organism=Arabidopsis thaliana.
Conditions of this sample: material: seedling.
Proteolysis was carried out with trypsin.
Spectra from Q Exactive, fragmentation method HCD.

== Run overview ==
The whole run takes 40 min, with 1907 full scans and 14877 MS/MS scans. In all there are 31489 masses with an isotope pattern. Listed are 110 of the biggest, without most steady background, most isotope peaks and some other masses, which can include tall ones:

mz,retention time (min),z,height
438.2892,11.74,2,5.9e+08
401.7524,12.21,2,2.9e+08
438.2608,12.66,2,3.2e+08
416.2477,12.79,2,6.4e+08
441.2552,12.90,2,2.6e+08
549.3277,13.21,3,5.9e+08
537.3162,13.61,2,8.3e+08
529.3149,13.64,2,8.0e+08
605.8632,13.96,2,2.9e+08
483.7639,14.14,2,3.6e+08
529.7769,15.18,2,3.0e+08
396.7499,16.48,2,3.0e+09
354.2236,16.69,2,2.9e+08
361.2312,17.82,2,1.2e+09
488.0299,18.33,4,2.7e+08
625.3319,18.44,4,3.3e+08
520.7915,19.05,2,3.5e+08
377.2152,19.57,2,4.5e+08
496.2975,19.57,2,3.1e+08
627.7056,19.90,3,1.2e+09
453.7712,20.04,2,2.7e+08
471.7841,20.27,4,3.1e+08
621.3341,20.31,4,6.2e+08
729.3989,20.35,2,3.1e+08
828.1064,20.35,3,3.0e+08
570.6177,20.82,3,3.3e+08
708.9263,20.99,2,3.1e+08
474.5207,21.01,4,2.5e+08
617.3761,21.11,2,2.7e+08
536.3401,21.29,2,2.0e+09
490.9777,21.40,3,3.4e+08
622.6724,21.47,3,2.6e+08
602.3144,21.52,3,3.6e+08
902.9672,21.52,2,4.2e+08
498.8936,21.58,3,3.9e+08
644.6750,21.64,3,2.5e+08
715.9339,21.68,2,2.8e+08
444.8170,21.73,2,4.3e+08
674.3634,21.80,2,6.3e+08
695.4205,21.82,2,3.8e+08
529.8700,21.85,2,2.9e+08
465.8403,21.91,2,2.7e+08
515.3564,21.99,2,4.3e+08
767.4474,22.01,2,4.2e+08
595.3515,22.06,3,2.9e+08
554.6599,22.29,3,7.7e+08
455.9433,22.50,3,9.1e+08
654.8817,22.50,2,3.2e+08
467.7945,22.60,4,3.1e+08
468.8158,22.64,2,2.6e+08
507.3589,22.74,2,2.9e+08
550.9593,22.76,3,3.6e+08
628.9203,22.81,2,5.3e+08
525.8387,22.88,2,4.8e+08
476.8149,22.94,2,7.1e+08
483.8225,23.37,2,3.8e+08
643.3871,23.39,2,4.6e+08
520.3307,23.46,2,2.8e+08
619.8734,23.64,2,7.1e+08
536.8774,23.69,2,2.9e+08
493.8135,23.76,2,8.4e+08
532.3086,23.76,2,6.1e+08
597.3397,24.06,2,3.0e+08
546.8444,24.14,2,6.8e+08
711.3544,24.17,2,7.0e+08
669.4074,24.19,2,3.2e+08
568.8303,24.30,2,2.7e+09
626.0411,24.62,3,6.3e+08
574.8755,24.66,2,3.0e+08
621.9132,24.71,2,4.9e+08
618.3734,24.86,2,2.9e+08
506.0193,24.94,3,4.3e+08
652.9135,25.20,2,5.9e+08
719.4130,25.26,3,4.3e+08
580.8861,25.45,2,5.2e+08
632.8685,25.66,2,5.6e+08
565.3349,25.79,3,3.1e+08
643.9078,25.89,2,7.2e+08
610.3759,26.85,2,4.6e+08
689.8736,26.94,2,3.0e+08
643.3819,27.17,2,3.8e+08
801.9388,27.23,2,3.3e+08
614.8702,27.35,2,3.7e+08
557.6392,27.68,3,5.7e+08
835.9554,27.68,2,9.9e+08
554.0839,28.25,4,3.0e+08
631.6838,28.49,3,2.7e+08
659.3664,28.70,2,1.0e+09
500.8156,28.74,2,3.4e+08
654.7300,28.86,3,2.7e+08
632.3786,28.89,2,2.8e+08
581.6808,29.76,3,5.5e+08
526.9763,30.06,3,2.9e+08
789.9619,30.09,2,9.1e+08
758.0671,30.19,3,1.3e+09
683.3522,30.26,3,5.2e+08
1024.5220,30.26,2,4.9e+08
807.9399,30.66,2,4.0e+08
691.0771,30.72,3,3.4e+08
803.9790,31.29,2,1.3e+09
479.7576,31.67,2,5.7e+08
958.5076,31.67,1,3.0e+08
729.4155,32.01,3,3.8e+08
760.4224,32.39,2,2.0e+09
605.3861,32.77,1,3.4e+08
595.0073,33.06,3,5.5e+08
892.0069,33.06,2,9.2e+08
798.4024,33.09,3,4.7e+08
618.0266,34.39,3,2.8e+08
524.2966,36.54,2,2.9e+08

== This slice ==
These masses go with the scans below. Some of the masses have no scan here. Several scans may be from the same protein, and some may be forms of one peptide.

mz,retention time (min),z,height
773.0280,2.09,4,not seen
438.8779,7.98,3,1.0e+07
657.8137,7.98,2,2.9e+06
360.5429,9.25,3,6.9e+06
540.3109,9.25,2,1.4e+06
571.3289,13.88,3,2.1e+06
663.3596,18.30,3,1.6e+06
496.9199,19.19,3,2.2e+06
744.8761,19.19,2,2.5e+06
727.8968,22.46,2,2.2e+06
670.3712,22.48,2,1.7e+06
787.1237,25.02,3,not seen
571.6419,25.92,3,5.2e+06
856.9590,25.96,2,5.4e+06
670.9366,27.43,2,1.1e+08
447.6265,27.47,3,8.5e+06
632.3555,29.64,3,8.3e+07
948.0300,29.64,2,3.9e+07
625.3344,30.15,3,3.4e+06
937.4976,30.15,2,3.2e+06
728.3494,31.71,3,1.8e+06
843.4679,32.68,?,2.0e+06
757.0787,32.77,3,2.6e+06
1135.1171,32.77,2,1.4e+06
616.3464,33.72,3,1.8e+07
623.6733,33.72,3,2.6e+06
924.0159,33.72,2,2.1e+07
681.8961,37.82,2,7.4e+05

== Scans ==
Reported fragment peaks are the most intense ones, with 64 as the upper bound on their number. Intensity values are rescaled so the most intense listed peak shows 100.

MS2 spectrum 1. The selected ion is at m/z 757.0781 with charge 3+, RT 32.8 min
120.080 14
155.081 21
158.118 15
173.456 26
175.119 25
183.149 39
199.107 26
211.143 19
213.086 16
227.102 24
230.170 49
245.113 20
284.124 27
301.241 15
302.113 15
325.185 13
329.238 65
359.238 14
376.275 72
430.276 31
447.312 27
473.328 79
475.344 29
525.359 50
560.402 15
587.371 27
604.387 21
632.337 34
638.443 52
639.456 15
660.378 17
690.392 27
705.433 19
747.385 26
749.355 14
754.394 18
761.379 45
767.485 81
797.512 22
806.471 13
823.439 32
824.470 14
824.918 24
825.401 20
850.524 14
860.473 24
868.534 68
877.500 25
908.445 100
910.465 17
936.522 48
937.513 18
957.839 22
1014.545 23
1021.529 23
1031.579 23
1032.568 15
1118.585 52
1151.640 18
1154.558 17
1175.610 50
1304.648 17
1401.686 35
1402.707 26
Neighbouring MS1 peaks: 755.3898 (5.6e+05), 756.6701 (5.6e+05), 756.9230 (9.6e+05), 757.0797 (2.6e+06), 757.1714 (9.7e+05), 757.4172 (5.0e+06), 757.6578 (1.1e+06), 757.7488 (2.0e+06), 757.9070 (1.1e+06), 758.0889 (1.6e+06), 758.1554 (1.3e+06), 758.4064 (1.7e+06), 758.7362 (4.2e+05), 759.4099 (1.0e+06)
What each peak is: y1 = 175.119, y3 = 359.238, y4 = 430.276, y6 = 632.337, y7 = 761.379, y8 = 908.445, y9 = 1021.529, y10 = 1118.585, y11 = 1175.610, y12 = 1304.648, b1 = 329.238, b3 = 525.359, b4 = 638.443, b5 = 767.485, b6 = 868.534, b9 = 1151.640, b6-H2O = 850.524, a1 = 301.241, int. GP = 155.081, int. PI-CO = 183.149, int. TP = 199.107, int. PI = 211.143, int. PE = 227.102, int. PEG = 284.124, immonium F = 120.080, cleaved tag = 230.170
Sequence: [TMT6plex]-VPVLETPEGPIFESN[Deamidated]AIAR
Assignment confidence: fairly high, 95%
From: Probable elongation factor 1-gamma 2 (At1g57720, Q9FVT2)

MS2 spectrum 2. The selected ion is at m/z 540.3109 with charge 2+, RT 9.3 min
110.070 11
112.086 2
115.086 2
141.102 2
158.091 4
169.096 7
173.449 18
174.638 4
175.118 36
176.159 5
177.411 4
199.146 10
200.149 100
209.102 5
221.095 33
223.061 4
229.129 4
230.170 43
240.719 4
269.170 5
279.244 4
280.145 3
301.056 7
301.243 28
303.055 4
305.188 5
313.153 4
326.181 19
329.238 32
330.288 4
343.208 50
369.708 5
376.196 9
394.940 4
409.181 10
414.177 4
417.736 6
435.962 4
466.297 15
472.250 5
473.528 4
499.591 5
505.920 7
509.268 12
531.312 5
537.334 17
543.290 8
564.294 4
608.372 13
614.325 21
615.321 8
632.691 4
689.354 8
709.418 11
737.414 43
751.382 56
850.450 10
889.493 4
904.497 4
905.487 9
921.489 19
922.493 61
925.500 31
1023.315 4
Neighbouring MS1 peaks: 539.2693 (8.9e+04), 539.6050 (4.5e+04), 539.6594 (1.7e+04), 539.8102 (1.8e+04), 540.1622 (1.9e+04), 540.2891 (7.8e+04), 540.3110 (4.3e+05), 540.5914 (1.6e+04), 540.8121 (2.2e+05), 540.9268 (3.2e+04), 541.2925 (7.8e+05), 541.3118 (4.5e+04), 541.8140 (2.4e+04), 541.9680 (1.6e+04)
What each peak is: y1 = 175.118, y3 = 343.208, y4 = 472.250, y5 = 543.290, y6 = 614.325, y7 = 751.382, y7^2+ = 376.196, b1 = 329.238, b2 = 466.297, b3 = 537.334, b4 = 608.372, b5 = 737.414, b6^2+ = 417.736, y1-NH3 = 158.091, y2-NH3 = 229.129, y3-NH3 = 326.181, a1 = 301.243, a5 = 709.418, int. PA-CO = 141.102, int. PA = 169.096, int. HA = 209.102, int. HAAE = 409.181, immonium H = 110.070, immonium R-NH3 = 112.086, cleaved tag = 230.170
Sequence: [TMT6plex]-VHAAEPAR
Assignment confidence: high, 99%
From: Phospho-2-dehydro-3-deoxyheptonate aldolase 1, chloroplastic (DHS1, P29976)

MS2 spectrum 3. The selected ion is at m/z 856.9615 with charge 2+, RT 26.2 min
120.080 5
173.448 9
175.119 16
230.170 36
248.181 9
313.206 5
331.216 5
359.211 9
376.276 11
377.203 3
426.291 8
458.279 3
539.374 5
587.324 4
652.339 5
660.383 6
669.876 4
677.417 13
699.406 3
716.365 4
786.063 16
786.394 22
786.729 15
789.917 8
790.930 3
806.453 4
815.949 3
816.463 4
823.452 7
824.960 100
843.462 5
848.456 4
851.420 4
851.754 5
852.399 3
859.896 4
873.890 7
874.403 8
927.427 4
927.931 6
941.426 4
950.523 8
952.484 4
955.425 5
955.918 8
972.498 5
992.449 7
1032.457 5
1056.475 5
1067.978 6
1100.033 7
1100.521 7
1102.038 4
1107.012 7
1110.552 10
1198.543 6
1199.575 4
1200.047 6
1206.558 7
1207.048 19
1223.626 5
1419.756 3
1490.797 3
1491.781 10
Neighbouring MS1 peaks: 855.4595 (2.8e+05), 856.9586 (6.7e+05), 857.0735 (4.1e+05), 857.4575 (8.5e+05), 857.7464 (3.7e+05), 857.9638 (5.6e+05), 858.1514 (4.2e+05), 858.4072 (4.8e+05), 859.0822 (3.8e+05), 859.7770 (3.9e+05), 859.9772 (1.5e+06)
What each peak is: y1 = 376.276, y4 = 677.417, y5 = 806.453, y7 = 950.523, y8 = 1110.552, y9 = 1223.626, b1 = 377.203, y4-NH3 = 660.383, b2-CH4SO = 426.291, b3-CH4SO = 539.374, b4-CH4SO = 699.406, b6-CH4SO = 843.462, b7-CH4SO = 972.498, precursor-CH4SO^2+ = 824.960, precursor-NH3^2+ = 848.456, immonium F = 120.080, cleaved tag = 230.170
Sequence: [TMT6plex]-M[Oxidation]LIC[Carbamidomethyl]GSEGPFK[TMT6plex]
Assignment confidence: fairly high, 90%
From: Probable elongation factor 1-gamma 2 (At1g57720, Q9FVT2) (or a close relative)

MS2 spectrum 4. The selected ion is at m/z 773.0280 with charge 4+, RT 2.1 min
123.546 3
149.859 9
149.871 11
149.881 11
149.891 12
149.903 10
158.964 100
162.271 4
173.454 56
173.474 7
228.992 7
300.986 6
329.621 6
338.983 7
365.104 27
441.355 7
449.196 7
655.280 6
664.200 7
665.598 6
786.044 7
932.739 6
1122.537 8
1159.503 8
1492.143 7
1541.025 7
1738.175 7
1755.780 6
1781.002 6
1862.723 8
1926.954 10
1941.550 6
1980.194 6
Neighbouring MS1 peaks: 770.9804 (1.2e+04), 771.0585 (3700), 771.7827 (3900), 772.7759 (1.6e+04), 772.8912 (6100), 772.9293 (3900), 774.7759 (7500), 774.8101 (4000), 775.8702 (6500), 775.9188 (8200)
What each peak is: no ion series assigned
Sequence: unidentified

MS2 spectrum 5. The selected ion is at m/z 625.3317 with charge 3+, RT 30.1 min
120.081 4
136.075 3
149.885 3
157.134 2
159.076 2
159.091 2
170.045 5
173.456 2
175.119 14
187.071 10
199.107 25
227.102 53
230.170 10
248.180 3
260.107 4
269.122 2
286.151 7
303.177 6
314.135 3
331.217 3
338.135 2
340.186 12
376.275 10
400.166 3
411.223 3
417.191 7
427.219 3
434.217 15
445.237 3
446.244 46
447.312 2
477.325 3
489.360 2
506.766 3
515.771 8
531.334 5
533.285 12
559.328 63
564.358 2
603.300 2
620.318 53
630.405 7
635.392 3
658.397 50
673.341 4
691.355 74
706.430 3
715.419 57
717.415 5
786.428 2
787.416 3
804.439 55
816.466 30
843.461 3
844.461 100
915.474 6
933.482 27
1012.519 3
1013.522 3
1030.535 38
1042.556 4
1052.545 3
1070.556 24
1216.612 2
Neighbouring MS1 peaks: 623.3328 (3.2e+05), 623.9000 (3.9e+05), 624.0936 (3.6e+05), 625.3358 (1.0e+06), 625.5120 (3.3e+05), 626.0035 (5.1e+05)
What each peak is: y1 = 175.119, y2 = 303.177, y3 = 434.217, y4 = 533.285, y5 = 620.318, y6 = 691.355, y7 = 804.439, y8 = 933.482, y9 = 1030.535, y9^2+ = 515.771, b1 = 331.217, b2 = 446.244, b3 = 559.328, b4 = 658.397, b5 = 715.419, b6 = 844.461, b8 = 1070.556, y2-NH3 = 286.151, y3-NH3 = 417.191, y6-H2O = 673.341, y7-H2O = 786.428, y7-NH3 = 787.416, y8-H2O = 915.474, y9-H2O = 1012.519, y9-H2O^2+ = 506.766, b8-H2O = 1052.545, a3 = 531.334, a4 = 630.405, a6 = 816.466, a8 = 1042.556, int. AS = 159.076, int. GE = 187.071, int. EP-CO = 199.107, int. EP = 227.102, int. MQ = 260.107, int. PEL = 340.186, int. PELA = 411.223, cleaved tag = 230.170, y9-H2O isotope = 1013.522
Sequence: [TMT6plex]-TDLVGEPELASVMQR
Assignment confidence: high, 99%
From: At1g15730/F7H2_7 (At1g15730, Q9LMR1)

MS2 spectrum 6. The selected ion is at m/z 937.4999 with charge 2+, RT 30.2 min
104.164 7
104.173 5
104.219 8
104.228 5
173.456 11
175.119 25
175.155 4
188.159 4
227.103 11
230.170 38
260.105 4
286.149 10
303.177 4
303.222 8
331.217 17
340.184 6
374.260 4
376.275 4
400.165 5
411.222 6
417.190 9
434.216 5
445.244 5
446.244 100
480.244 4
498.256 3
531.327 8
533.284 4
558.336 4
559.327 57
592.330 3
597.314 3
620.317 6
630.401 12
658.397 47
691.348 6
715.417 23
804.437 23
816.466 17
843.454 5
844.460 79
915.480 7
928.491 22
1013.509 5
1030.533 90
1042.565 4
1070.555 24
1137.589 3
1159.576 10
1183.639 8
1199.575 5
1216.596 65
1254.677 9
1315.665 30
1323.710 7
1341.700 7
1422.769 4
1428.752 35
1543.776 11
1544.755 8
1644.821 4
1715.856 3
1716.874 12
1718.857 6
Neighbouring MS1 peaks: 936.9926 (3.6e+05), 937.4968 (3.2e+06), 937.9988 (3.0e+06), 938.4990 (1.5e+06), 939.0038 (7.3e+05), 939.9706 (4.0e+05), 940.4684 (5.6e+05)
Same neutral mass as scan 5, in a different charge state and at about the same time. The peaks in common include that scan's y1, y2, y3, y4, y5, y6, y7 and y9.
What each peak is: y1 = 175.119, y2 = 303.177, y3 = 434.216, y4 = 533.284, y5 = 620.317, y6 = 691.348, y7 = 804.437, y9 = 1030.533, y10 = 1159.576, y11 = 1216.596, y12 = 1315.665, y13 = 1428.752, y14 = 1543.776, b1 = 331.217, b2 = 446.244, b3 = 559.327, b4 = 658.397, b5 = 715.417, b6 = 844.460, b8 = 1070.555, b9 = 1183.639, b10 = 1254.677, b11 = 1341.700, y2-NH3 = 286.149, y3-NH3 = 417.190, y9-NH3 = 1013.509, y11-NH3 = 1199.575, b12-H2O = 1422.769, a1 = 303.222, a3 = 531.327, a4 = 630.401, a6 = 816.466, a8 = 1042.565, precursor-H2O^2+ = 928.491, int. EP = 227.103, int. MQ = 260.105, int. PEL = 340.184, int. PELA = 411.222, int. PELAS = 498.256, cleaved tag = 230.170
Sequence: [TMT6plex]-TDLVGEPELASVMQR
Assignment confidence: high, 99%
From: At1g15730/F7H2_7 (At1g15730, Q9LMR1)

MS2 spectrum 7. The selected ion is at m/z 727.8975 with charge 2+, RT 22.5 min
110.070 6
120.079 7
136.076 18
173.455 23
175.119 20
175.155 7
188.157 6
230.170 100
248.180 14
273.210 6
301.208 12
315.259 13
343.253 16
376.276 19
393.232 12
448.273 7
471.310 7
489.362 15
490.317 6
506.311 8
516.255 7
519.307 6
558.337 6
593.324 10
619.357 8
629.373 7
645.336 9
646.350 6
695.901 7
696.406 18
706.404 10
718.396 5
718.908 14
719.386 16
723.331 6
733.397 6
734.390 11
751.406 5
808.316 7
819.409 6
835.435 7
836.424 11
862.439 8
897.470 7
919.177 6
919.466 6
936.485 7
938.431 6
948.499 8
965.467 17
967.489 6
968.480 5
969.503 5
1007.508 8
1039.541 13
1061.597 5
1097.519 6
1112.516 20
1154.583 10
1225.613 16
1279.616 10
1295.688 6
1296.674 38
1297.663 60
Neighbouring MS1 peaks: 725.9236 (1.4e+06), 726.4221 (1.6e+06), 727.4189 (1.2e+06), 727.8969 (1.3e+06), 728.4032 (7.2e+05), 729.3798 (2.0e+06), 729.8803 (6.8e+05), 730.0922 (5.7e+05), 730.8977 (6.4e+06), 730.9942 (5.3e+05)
What each peak is: y1 = 175.119, y5 = 558.337, y8 = 835.435, y9 = 936.485, y10 = 1007.508, y11 = 1154.583, b1 = 301.208, b2 = 448.273, b3 = 519.307, b6 = 734.390, b7 = 897.470, b8 = 968.480, b9 = 1039.541, y9-NH3 = 919.466, a1 = 273.210, a6 = 706.404, precursor-H2O^2+ = 718.908, precursor-NH3^2+ = 719.386, immonium F = 120.079, immonium Y = 136.076, cleaved tag = 230.170
Sequence: [TMT6plex]-AFATGGYAAIQR
Assignment confidence: high, 99%
From: Phospho-2-dehydro-3-deoxyheptonate aldolase 1, chloroplastic (DHS1, P29976)

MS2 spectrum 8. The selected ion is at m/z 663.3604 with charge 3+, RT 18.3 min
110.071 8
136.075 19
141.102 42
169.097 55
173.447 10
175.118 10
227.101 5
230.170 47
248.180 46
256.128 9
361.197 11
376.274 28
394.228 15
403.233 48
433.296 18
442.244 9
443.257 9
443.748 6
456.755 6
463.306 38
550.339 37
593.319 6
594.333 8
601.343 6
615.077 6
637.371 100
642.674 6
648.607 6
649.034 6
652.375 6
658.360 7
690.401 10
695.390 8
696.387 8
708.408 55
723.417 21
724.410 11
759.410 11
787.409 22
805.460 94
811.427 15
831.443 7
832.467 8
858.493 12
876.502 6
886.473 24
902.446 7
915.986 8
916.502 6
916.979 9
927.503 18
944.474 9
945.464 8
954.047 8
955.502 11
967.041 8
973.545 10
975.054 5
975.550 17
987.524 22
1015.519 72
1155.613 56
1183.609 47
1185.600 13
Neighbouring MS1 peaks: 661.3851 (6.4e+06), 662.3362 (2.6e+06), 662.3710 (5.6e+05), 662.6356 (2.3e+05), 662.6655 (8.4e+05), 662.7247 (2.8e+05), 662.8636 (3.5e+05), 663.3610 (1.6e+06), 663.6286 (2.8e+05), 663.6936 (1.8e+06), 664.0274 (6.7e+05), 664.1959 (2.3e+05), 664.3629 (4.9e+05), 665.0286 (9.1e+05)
What each peak is: y1 = 376.274, y2 = 463.306, y3 = 550.339, y4 = 637.371, y5 = 708.408, y6 = 805.460, y6^2+ = 403.233, y7 = 876.502, y8 = 973.545, b4 = 442.244, b6 = 652.375, b7 = 723.417, b8 = 886.473, b8^2+ = 443.748, b9 = 1015.519, b11 = 1183.609, y5-H2O = 690.401, y6-H2O^2+ = 394.228, y7-H2O = 858.493, a9 = 987.524, a11 = 1155.613, int. PA-CO = 141.102, int. PA = 169.097, int. EP = 227.101, int. PAS = 256.128, immonium Y = 136.075, cleaved tag = 230.170
Sequence: LDGRPLAYEPAPASSSK[TMT6plex]
Assignment confidence: high, 99%
From: hypothetical protein (At2g21270, A0A5S9WZU6)

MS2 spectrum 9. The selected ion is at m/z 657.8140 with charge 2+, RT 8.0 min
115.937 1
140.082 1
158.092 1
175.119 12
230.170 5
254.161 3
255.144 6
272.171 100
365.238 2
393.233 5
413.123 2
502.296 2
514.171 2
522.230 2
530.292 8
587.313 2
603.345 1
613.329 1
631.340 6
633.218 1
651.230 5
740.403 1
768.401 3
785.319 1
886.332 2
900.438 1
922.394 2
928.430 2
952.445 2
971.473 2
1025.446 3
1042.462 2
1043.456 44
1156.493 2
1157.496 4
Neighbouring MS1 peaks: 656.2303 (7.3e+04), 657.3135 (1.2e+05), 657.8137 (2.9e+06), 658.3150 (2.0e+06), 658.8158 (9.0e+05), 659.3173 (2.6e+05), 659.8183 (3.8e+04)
What each peak is: y1 = 175.119, y2 = 272.171, y7 = 922.394, b1 = 393.233, b2 = 530.292, b3 = 631.340, b4 = 768.401, b5 = 928.430, b6 = 1043.456, b6^2+ = 522.230, y1-NH3 = 158.092, y2-H2O = 254.161, y2-NH3 = 255.144, b3-H2O = 613.329, b6-H2O = 1025.446, a1 = 365.238, a2 = 502.296, a3 = 603.345, a4 = 740.403, a5 = 900.438, int. HC[Carbamidomethyl]D = 413.123, int. THC[Carbamidomethyl]D = 514.171, cleaved tag = 230.170
Sequence: [TMT6plex]-YHTHC[Carbamidomethyl]DPR
Assignment confidence: high, 99%
From: Phospho-2-dehydro-3-deoxyheptonate aldolase 1, chloroplastic (DHS1, P29976) (or a close relative)

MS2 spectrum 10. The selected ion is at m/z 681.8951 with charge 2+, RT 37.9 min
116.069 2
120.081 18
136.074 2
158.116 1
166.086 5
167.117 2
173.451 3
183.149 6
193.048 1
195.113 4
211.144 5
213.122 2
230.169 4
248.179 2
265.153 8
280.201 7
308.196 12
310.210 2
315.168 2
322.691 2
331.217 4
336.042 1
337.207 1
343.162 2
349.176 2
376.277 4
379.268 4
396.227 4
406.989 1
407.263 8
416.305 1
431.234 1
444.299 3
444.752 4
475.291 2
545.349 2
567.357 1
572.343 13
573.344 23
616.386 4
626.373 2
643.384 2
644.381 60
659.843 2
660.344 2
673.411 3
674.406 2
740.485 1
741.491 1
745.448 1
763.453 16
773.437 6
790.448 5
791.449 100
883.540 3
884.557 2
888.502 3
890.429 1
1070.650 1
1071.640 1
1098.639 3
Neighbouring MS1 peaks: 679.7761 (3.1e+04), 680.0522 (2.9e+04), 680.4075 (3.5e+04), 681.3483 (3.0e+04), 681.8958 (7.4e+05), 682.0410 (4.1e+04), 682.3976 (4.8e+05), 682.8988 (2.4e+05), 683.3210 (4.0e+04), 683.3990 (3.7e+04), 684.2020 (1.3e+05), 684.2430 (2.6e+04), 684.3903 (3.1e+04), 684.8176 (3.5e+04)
What each peak is: y1 = 166.086, y2 = 265.153, y4 = 475.291, y5 = 572.343, y7 = 790.448, b1 = 331.217, b2 = 444.299, b3 = 573.344, b4 = 644.381, b5 = 791.449, b6 = 888.502, b8 = 1098.639, b4-H2O = 626.373, b5-H2O = 773.437, a2 = 416.305, a3 = 545.349, a4 = 616.386, a5 = 763.453, int. PP-CO = 167.117, int. PI-CO = 183.149, int. PP = 195.113, int. PI = 211.144, int. PPI = 308.196, int. PIV = 310.210, int. PPIV = 407.263, immonium F = 120.081, cleaved tag = 230.169
Sequence: [TMT6plex]-TIEAFPPIVF
Assignment confidence: high, 99%
From: Phospho-2-dehydro-3-deoxyheptonate aldolase 1, chloroplastic (DHS1, P29976)

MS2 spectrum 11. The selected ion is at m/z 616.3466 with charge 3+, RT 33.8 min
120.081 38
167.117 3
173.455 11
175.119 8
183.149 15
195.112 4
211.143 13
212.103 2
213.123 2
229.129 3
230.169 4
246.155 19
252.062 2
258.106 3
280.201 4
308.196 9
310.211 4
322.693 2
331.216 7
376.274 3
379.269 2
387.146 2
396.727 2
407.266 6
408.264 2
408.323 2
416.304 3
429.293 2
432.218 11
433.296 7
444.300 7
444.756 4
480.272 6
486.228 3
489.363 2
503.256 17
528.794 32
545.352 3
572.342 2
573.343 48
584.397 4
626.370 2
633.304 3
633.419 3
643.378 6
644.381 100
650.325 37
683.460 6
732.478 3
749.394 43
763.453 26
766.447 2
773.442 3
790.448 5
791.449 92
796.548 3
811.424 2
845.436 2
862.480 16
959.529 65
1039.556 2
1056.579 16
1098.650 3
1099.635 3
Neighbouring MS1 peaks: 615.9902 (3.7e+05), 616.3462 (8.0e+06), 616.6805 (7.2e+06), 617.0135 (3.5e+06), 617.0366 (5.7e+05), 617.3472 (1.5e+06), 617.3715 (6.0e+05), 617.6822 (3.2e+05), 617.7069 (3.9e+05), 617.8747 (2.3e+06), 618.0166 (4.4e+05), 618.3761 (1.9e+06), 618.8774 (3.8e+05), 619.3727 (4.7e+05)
Compared with scan 10, the neutral mass is about 484.24 Da heavier. The peaks in common include that scan's b1, b2, b3, b4 and b5. Moved by the same mass: scan 10's y1 to 650.325 (y6 here), y2 to 749.394 (y7 here), y4 to 959.529 (y9 here), y5 to 1056.579 (y10 here).
What each peak is: y1 = 175.119, y2 = 246.155, y4 = 432.218, y5 = 503.256, y6 = 650.325, y7 = 749.394, y8 = 862.480, y9 = 959.529, y9^2+ = 480.272, y10 = 1056.579, y10^2+ = 528.794, b1 = 331.216, b2 = 444.300, b3 = 573.343, b4 = 644.381, b5 = 791.449, y2-NH3 = 229.129, y5-NH3 = 486.228, y6-NH3 = 633.304, y10-NH3 = 1039.556, b4-H2O = 626.370, b5-H2O = 773.442, a2 = 416.304, a3 = 545.352, a5 = 763.453, int. PP-CO = 167.117, int. PI-CO = 183.149, int. PP = 195.112, int. PI = 211.143, int. AGE = 258.106, int. PPI = 308.196, int. PIV = 310.211, int. PPIV = 407.266, immonium F = 120.081, cleaved tag = 230.169
Sequence: [TMT6plex]-TIEAFPPIVFAGEAR
Assignment confidence: high, 99%
From: Phospho-2-dehydro-3-deoxyheptonate aldolase 1, chloroplastic (DHS1, P29976)

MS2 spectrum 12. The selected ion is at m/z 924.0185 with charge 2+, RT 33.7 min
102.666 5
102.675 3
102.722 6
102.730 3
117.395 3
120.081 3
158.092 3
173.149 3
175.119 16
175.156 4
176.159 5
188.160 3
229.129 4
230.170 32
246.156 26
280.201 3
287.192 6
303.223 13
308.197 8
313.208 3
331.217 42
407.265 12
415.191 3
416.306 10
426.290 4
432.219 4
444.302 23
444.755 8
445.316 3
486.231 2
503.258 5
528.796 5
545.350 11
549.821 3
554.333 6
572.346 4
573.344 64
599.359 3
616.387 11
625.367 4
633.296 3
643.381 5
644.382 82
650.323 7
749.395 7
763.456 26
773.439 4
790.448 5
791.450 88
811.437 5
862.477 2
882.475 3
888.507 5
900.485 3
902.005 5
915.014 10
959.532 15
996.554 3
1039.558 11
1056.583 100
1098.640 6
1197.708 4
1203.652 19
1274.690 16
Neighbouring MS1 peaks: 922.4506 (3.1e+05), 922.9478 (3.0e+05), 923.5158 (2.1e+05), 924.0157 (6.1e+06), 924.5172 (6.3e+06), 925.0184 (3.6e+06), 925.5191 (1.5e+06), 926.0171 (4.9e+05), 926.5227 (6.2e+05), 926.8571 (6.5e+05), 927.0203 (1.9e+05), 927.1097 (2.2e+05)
The same neutral mass as scan 11, at another charge and at about the same time. Recurring here: scan 11's y4, y5, y6, y7, y8, y9, y10 and y10^2+.
What each peak is: y1 = 175.119, y2 = 246.156, y4 = 432.219, y5 = 503.258, y6 = 650.323, y7 = 749.395, y8 = 862.477, y9 = 959.532, y10 = 1056.583, y10^2+ = 528.796, y11 = 1203.652, y12 = 1274.690, b1 = 331.217, b2 = 444.302, b3 = 573.344, b4 = 644.382, b5 = 791.450, b6 = 888.507, b8 = 1098.640, b9 = 1197.708, y1-NH3 = 158.092, y2-NH3 = 229.129, y4-NH3 = 415.191, y5-NH3 = 486.231, y6-NH3 = 633.296, y10-NH3 = 1039.558, b2-H2O = 426.290, b5-H2O = 773.439, a1 = 303.223, a2 = 416.306, a3 = 545.350, a4 = 616.387, a5 = 763.456, precursor-H2O^2+ = 915.014, int. PPI = 308.197, int. PPIV = 407.265, int. PPIVF = 554.333, int. PPIVFA = 625.367, immonium F = 120.081, cleaved tag = 230.170
Sequence: [TMT6plex]-TIEAFPPIVFAGEAR
Assignment confidence: high, 99%
From: Phospho-2-dehydro-3-deoxyheptonate aldolase 1, chloroplastic (DHS1, P29976)

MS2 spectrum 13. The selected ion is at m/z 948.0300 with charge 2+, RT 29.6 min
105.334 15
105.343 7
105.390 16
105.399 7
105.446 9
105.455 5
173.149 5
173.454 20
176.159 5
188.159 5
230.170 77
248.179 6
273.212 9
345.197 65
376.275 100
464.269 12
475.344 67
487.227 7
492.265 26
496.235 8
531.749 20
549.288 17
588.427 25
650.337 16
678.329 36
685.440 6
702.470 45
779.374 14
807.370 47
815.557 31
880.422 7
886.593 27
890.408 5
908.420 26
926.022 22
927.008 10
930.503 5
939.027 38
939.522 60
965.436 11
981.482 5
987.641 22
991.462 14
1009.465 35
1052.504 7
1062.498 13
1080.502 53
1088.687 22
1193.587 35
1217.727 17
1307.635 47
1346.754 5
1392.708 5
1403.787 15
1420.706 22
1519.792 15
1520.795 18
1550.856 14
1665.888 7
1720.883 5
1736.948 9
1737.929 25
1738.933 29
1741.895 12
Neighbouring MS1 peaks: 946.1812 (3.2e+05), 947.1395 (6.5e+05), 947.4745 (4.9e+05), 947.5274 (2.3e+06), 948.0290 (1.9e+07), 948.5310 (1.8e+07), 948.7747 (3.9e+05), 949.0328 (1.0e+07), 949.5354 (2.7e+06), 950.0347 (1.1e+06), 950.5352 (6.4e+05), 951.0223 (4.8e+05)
What each peak is: y1 = 376.275, y2 = 475.344, y3 = 588.427, y4 = 702.470, y5 = 815.557, y6 = 886.593, y7 = 987.641, y8 = 1088.687, y9 = 1217.727, y11 = 1403.787, y12 = 1550.856, b1 = 345.197, b2 = 492.265, b3 = 549.288, b4 = 678.329, b5 = 807.370, b6 = 908.420, b7 = 1009.465, b8 = 1080.502, b9 = 1193.587, b10 = 1307.635, b11 = 1420.706, b12 = 1519.792, y4-NH3 = 685.440, b6-H2O = 890.408, b7-H2O = 991.462, b8-H2O = 1062.498, a2 = 464.269, a4 = 650.337, a5 = 779.374, a6 = 880.422, a8 = 1052.504, precursor-H2O^2+ = 939.027, precursor-NH3^2+ = 939.522, cleaved tag = 230.170, b12 isotope = 1520.795
Sequence: [TMT6plex]-DFGEETTALNIVK[TMT6plex]
Assignment confidence: high, 99%
From: Small ribosomal subunit protein eS12y (RPS12C, Q9SKZ3)

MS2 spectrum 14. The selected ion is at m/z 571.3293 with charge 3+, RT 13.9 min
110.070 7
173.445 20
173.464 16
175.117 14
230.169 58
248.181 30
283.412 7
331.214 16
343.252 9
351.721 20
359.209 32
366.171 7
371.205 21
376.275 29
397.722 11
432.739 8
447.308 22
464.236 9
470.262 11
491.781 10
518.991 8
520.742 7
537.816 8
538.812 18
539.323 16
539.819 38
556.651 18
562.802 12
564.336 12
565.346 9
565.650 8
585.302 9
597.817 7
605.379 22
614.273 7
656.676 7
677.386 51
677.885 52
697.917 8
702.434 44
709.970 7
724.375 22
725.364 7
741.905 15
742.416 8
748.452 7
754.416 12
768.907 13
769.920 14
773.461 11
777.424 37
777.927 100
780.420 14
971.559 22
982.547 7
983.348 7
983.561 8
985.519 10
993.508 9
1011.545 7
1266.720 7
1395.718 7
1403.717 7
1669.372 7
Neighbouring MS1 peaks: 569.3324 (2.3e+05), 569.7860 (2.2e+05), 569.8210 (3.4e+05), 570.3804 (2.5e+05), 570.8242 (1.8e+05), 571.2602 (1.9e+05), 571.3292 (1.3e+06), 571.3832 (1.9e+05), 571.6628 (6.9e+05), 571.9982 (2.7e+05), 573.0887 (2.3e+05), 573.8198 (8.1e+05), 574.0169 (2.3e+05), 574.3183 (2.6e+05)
What each peak is: y1 = 376.275, y2 = 447.308, y4 = 605.379, y5 = 702.434, y5^2+ = 351.721, y6 = 773.461, y8 = 971.559, y9^2+ = 564.336, y11^2+ = 677.386, b1 = 359.209, b3 = 585.302, b4^2+ = 371.205, b6^2+ = 470.262, b9^2+ = 597.817, b4-NH3 = 724.375, b7-NH3 = 993.508, a1 = 331.214, precursor-NH3^3+ = 565.650, cleaved tag = 230.169, y11^2+ isotope = 677.885
Sequence: [TMT6plex]-EPERPTAPSAAK[TMT6plex]
Assignment confidence: high, 99%
From: hypothetical protein (At2g21270, A0A5S9WZU6)

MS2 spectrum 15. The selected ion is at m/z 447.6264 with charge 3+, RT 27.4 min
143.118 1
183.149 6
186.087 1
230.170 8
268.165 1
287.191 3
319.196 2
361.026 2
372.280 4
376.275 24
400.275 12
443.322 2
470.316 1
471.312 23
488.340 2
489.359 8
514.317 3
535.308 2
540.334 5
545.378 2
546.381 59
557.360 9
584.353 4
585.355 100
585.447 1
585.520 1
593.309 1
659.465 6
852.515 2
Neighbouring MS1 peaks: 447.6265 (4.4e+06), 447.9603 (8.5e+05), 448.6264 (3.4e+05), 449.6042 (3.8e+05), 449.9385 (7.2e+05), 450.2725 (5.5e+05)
What each peak is: y1 = 376.275, y2 = 489.359, y3 = 546.381, y4 = 659.465, b1 = 287.191, b2 = 400.275, b3 = 471.312, b4 = 585.355, b7 = 852.515, a2 = 372.280, a3 = 443.322, a4 = 557.360, int. AN = 186.087, int. PLG = 268.165, cleaved tag = 230.170
Sequence: [TMT6plex]-GIANPLGIK[TMT6plex]
Assignment confidence: high, 99%
From: Phospho-2-dehydro-3-deoxyheptonate aldolase 1, chloroplastic (DHS1, P29976) (or a close relative)

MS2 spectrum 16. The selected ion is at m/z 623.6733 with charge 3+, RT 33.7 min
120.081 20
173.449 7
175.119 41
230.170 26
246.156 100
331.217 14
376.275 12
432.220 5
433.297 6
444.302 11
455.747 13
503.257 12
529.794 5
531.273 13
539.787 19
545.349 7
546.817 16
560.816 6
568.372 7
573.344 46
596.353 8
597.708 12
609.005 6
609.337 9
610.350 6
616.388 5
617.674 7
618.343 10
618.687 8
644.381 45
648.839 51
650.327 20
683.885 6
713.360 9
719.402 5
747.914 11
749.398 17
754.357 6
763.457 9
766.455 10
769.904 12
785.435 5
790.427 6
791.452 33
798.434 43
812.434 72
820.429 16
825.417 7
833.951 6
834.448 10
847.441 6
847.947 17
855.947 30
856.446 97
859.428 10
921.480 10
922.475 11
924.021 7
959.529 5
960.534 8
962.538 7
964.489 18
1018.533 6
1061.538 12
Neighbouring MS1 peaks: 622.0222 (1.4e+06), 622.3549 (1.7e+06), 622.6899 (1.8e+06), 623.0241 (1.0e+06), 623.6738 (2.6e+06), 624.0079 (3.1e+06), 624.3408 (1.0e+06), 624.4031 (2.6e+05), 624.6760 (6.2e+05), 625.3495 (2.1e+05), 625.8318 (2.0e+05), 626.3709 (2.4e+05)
What each peak is: no ion series assigned
Sequence: no confident match

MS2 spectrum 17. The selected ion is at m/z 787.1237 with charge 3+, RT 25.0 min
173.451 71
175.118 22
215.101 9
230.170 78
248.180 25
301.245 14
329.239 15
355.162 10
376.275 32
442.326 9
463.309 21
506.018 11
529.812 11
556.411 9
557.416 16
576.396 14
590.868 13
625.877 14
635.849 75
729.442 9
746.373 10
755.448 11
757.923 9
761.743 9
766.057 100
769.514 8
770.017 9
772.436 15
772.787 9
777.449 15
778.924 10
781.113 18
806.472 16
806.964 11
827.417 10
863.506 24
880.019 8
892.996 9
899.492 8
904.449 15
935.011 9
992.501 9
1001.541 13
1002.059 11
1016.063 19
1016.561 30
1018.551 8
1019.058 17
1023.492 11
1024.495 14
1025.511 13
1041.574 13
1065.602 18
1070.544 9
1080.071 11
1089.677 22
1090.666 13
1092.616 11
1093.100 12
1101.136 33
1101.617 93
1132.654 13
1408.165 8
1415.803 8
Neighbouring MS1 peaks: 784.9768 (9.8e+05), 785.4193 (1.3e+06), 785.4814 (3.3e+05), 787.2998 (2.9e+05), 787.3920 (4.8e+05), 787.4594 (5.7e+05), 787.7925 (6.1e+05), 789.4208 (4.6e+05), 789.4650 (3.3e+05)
What each peak is: y1 = 376.275, y2 = 463.309, y3 = 576.396, y5 = 806.472, y6 = 863.506, y8 = 1089.677, y11^2+ = 729.442, y14^2+ = 880.019, y17^2+ = 1016.063, b1 = 329.239, b8^2+ = 529.812, b10^2+ = 635.849, b13^2+ = 777.449, b8-NH3 = 1041.574, a1 = 301.245, precursor-H2O^3+ = 781.113, cleaved tag = 230.170, y17^2+ isotope = 1016.561
Sequence: [TMT6plex]-VGQSLSTRPDIIGTEISK[TMT6plex]
Assignment confidence: high, 99%
From: ATATH8 (AXX17_At2g36090, A0A178VYB3)

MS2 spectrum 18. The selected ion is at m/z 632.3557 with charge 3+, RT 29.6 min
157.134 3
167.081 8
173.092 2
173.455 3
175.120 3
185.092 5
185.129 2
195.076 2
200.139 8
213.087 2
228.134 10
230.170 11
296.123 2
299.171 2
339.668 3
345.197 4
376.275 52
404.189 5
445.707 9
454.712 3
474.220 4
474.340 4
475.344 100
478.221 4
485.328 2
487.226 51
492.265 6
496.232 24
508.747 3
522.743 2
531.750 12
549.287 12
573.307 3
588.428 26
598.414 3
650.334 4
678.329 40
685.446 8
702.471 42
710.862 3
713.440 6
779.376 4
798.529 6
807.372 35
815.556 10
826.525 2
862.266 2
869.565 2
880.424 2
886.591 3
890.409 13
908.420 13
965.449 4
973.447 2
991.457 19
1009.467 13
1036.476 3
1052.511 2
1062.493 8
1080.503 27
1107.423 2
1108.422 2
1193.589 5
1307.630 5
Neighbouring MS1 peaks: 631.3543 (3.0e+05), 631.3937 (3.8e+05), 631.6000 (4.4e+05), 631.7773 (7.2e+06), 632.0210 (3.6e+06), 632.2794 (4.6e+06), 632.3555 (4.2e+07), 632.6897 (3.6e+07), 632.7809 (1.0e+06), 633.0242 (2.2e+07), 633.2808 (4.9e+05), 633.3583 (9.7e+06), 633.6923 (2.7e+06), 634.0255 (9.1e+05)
The same neutral mass as scan 13, in a different charge state and at about the same time. The peaks in common include that scan's b9, b10, y1, y2, y3, y4, y5 and y6.
What each peak is: y1 = 376.275, y2 = 475.344, y3 = 588.428, y4 = 702.471, y5 = 815.556, y6 = 886.591, b1 = 345.197, b2 = 492.265, b3 = 549.287, b4 = 678.329, b5 = 807.372, b6 = 908.420, b7 = 1009.467, b8 = 1080.503, b9 = 1193.589, b10 = 1307.630, y4-NH3 = 685.446, y5-NH3 = 798.529, y6-NH3 = 869.565, b6-H2O = 890.409, b7-H2O = 991.457, b8-H2O = 1062.493, a4 = 650.334, a5 = 779.376, a6 = 880.424, a8 = 1052.511, int. AL-CO = 157.134, int. TA = 173.092, int. AL = 185.129, int. LN-CO = 200.139, int. LN = 228.134, int. ALN = 299.171, cleaved tag = 230.170
Sequence: [TMT6plex]-DFGEETTALNIVK[TMT6plex]
Assignment confidence: high, 99%
From: Small ribosomal subunit protein eS12y (RPS12C, Q9SKZ3)

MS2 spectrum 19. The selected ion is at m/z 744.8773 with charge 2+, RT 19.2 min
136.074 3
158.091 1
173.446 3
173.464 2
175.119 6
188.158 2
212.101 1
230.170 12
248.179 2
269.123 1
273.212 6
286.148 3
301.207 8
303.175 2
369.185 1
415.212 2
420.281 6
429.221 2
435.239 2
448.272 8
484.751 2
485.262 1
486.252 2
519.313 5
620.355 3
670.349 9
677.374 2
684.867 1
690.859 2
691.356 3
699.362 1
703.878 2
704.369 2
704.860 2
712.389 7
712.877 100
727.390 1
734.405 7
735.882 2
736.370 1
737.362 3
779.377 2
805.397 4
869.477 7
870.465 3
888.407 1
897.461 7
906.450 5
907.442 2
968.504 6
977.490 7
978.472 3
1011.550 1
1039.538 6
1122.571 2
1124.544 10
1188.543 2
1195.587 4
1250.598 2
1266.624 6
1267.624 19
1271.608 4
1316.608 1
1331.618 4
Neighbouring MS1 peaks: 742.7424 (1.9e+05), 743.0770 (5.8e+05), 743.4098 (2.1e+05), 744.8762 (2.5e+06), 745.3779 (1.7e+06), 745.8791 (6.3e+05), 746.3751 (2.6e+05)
What each peak is: y1 = 175.119, y2 = 303.175, y11 = 1188.543, b1 = 301.207, b2 = 448.272, b3 = 519.313, b4 = 620.355, b5 = 677.374, b6 = 734.405, b7 = 897.461, b8 = 968.504, b9 = 1039.538, y1-NH3 = 158.091, y2-NH3 = 286.148, y8-CH4SO = 805.397, y11-CH4SO = 1124.544, b10-CH4SO = 1122.571, a1 = 273.212, a2 = 420.281, precursor-CH4SO^2+ = 712.877, precursor-H2O^2+ = 735.882, precursor-NH3^2+ = 736.370, immonium Y = 136.074, cleaved tag = 230.170
Sequence: [TMT6plex]-AFATGGYAAM[Oxidation]QR
Assignment confidence: high, 99%
From: a variant or close relative of Phospho-2-dehydro-3-deoxyheptonate aldolase 1, chloroplastic (DHS1, P29976)

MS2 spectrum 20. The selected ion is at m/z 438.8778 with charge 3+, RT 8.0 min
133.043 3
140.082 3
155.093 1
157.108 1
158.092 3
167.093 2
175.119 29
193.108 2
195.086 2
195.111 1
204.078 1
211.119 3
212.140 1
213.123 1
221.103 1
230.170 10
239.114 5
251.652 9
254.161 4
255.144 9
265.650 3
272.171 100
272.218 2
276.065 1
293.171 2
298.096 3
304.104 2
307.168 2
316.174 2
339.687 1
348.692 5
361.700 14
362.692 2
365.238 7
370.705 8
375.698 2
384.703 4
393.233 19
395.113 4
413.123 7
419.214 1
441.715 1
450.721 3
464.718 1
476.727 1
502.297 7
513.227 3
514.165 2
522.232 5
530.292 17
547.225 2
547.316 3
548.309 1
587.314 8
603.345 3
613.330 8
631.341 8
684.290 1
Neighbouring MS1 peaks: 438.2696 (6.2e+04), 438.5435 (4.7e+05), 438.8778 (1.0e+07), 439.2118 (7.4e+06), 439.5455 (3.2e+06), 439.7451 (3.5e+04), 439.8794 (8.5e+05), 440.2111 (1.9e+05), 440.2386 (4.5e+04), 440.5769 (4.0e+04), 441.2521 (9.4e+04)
Same neutral mass as scan 9, in a different charge state and at about the same time. Shared peaks include that scan's b1, b2, b3, b6^2+, y1 and y2.
What each peak is: y1 = 175.119, y2 = 272.171, y4 = 547.225, y5 = 684.290, b1 = 393.233, b2 = 530.292, b2^2+ = 265.650, b3 = 631.341, b3^2+ = 316.174, b4^2+ = 384.703, b5^2+ = 464.718, b6^2+ = 522.232, y1-H2O = 157.108, y1-NH3 = 158.092, y2-H2O = 254.161, y2-NH3 = 255.144, b3-H2O = 613.330, b3-H2O^2+ = 307.168, b4-H2O^2+ = 375.698, b6-H2O^2+ = 513.227, a1 = 365.238, a2 = 502.297, a3 = 603.345, int. HT-CO = 211.119, int. HT-H2O = 221.103, int. HT = 239.114, int. C[Carbamidomethyl]D = 276.065, int. HC[Carbamidomethyl] = 298.096, int. HC[Carbamidomethyl]D = 413.123, immonium C(cam) = 133.043, cleaved tag = 230.170
Sequence: [TMT6plex]-YHTHC[Carbamidomethyl]DPR
Assignment confidence: high, 99%
From: Phospho-2-dehydro-3-deoxyheptonate aldolase 1, chloroplastic (DHS1, P29976) (or a close relative)

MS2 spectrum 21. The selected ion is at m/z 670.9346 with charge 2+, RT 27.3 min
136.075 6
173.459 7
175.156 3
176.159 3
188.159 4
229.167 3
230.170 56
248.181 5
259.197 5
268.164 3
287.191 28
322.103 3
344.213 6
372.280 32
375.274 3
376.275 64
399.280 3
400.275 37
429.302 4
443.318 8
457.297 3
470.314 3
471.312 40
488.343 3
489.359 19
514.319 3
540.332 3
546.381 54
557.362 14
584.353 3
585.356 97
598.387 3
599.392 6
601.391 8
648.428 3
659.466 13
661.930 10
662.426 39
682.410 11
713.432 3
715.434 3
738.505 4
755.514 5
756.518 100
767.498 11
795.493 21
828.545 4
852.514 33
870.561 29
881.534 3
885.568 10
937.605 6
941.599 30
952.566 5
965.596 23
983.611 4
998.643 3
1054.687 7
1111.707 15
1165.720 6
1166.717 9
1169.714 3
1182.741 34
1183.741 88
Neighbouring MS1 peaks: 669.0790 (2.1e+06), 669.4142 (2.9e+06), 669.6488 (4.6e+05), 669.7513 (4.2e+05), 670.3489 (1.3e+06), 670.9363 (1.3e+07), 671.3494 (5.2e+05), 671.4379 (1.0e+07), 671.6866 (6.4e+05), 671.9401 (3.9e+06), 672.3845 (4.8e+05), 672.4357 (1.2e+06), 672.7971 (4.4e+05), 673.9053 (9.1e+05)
The same neutral mass as scan 15, at another charge and at about the same time. The peaks in common include that scan's b2, b3, b4, b7, y1, y2, y3 and y4.
What each peak is: y1 = 376.275, y2 = 489.359, y3 = 546.381, y4 = 659.466, y5 = 756.518, y6 = 870.561, y7 = 941.599, y8 = 1054.687, b1 = 287.191, b2 = 400.275, b3 = 471.312, b4 = 585.356, b5 = 682.410, b6 = 795.493, b7 = 852.514, b8 = 965.596, a1 = 259.197, a2 = 372.280, a3 = 443.318, a4 = 557.362, a6 = 767.498, a8 = 937.605, precursor-H2O^2+ = 661.930, precursor-NH3^2+ = 662.426, int. PLG = 268.164, cleaved tag = 230.170
Sequence: [TMT6plex]-GIANPLGIK[TMT6plex]
Assignment confidence: high, 99%
From: Phospho-2-dehydro-3-deoxyheptonate aldolase 1, chloroplastic (DHS1, P29976) (or a close relative)

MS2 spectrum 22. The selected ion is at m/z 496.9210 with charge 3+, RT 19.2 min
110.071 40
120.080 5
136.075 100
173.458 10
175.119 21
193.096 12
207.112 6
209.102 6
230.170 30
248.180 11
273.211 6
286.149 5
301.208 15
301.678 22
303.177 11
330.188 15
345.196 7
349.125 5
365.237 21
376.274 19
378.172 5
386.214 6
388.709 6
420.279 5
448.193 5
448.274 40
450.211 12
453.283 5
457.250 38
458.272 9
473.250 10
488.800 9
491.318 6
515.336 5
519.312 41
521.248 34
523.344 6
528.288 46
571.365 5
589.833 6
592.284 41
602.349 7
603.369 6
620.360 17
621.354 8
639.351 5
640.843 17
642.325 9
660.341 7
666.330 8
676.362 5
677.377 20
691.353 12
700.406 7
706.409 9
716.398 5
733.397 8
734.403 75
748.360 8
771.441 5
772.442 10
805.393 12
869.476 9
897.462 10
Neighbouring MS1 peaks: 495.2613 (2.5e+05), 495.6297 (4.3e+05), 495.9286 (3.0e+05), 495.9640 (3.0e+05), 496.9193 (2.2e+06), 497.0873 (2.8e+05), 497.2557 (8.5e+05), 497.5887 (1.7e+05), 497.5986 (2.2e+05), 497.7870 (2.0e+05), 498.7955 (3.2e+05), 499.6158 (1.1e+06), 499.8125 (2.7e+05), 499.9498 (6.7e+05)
The same neutral mass as scan 19, at another charge and at about the same time. The peaks in common include that scan's b2, b3, b4, b5, b6, b7, y1 and y2.
What each peak is: y1 = 175.119, y2 = 303.177, y3 = 450.211, y4 = 521.248, y5 = 592.284, y6^2+ = 378.172, b1 = 301.208, b2 = 448.274, b3 = 519.312, b4 = 620.360, b5 = 677.377, b6 = 734.403, b7 = 897.462, y2-NH3 = 286.149, y3-CH4SO = 386.214, y4-CH4SO = 457.250, y5-CH4SO = 528.288, y6-CH4SO = 691.353, y8-CH4SO = 805.393, b4-H2O = 602.349, b6-H2O = 716.398, a1 = 273.211, a2 = 420.279, a3 = 491.318, a6 = 706.409, immonium F = 120.080, immonium Y = 136.075, cleaved tag = 230.170
Sequence: [TMT6plex]-AFATGGYAAM[Oxidation]QR
Assignment confidence: high, 99%
From: a variant or close relative of Phospho-2-dehydro-3-deoxyheptonate aldolase 1, chloroplastic (DHS1, P29976)

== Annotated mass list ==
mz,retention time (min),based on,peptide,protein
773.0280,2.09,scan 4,unassigned,-
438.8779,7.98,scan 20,[TMT6plex]-YHTHC[Carbamidomethyl]DPR,DHS1 (or a close relative)
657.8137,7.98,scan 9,[TMT6plex]-YHTHC[Carbamidomethyl]DPR,DHS1 (or a close relative)
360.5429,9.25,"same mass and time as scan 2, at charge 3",[TMT6plex]-VHAAEPAR,DHS1
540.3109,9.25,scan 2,[TMT6plex]-VHAAEPAR,DHS1
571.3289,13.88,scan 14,[TMT6plex]-EPERPTAPSAAK[TMT6plex],hypothetical protein (A0A5S9WZU6)
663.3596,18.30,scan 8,LDGRPLAYEPAPASSSK[TMT6plex],hypothetical protein (A0A5S9WZU6)
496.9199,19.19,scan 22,[TMT6plex]-AFATGGYAAM[Oxidation]QR,a variant or close relative of DHS1
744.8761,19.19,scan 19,[TMT6plex]-AFATGGYAAM[Oxidation]QR,a variant or close relative of DHS1
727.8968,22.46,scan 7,[TMT6plex]-AFATGGYAAIQR,DHS1
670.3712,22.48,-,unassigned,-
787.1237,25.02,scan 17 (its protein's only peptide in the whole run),[TMT6plex]-VGQSLSTRPDIIGTEISK[TMT6plex],ATATH8 (A0A178VYB3) (rests on one peptide)
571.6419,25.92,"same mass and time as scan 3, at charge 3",[TMT6plex]-M[Oxidation]LIC[Carbamidomethyl]GSEGPFK[TMT6plex],At1g57720 (or a close relative)
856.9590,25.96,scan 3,[TMT6plex]-M[Oxidation]LIC[Carbamidomethyl]GSEGPFK[TMT6plex],At1g57720 (or a close relative)
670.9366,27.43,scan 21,[TMT6plex]-GIANPLGIK[TMT6plex],DHS1 (or a close relative)
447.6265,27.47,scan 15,[TMT6plex]-GIANPLGIK[TMT6plex],DHS1 (or a close relative)
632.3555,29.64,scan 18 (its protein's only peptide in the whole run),[TMT6plex]-DFGEETTALNIVK[TMT6plex],RPS12C (rests on one peptide)
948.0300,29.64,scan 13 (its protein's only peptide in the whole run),[TMT6plex]-DFGEETTALNIVK[TMT6plex],RPS12C (rests on one peptide)
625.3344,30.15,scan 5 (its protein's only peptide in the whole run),[TMT6plex]-TDLVGEPELASVMQR,At1g15730/F7H2_7 (Q9LMR1) (rests on one peptide)
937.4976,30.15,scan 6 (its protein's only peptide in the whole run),[TMT6plex]-TDLVGEPELASVMQR,At1g15730/F7H2_7 (Q9LMR1) (rests on one peptide)
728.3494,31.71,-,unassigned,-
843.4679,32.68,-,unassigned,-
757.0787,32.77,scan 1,[TMT6plex]-VPVLETPEGPIFESN[Deamidated]AIAR,At1g57720
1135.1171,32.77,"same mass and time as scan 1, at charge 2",[TMT6plex]-VPVLETPEGPIFESN[Deamidated]AIAR,At1g57720
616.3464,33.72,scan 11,[TMT6plex]-TIEAFPPIVFAGEAR,DHS1
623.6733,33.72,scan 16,unassigned,-
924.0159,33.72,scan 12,[TMT6plex]-TIEAFPPIVFAGEAR,DHS1
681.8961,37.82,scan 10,[TMT6plex]-TIEAFPPIVF,DHS1

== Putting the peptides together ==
- Scans 1 and 3: 2 peptides of Probable elongation factor 1-gamma 2 (At1g57720, Q9FVT2). These scans cover residues 54-72 and 339-349 of its 413 residues. 1 of the peptides could also come from a close relative.
- Scans 2, 7, 9, 10, 11, 12, 15, 19, 20, 21 and 22: 7 peptides of Phospho-2-dehydro-3-deoxyheptonate aldolase 1, chloroplastic (DHS1, P29976) or of its close relatives.
- Scans 8 and 14: 2 peptides of hypothetical protein (At2g21270, A0A5S9WZU6). These scans cover residues 189-200 and 226-242 of its 319 residues.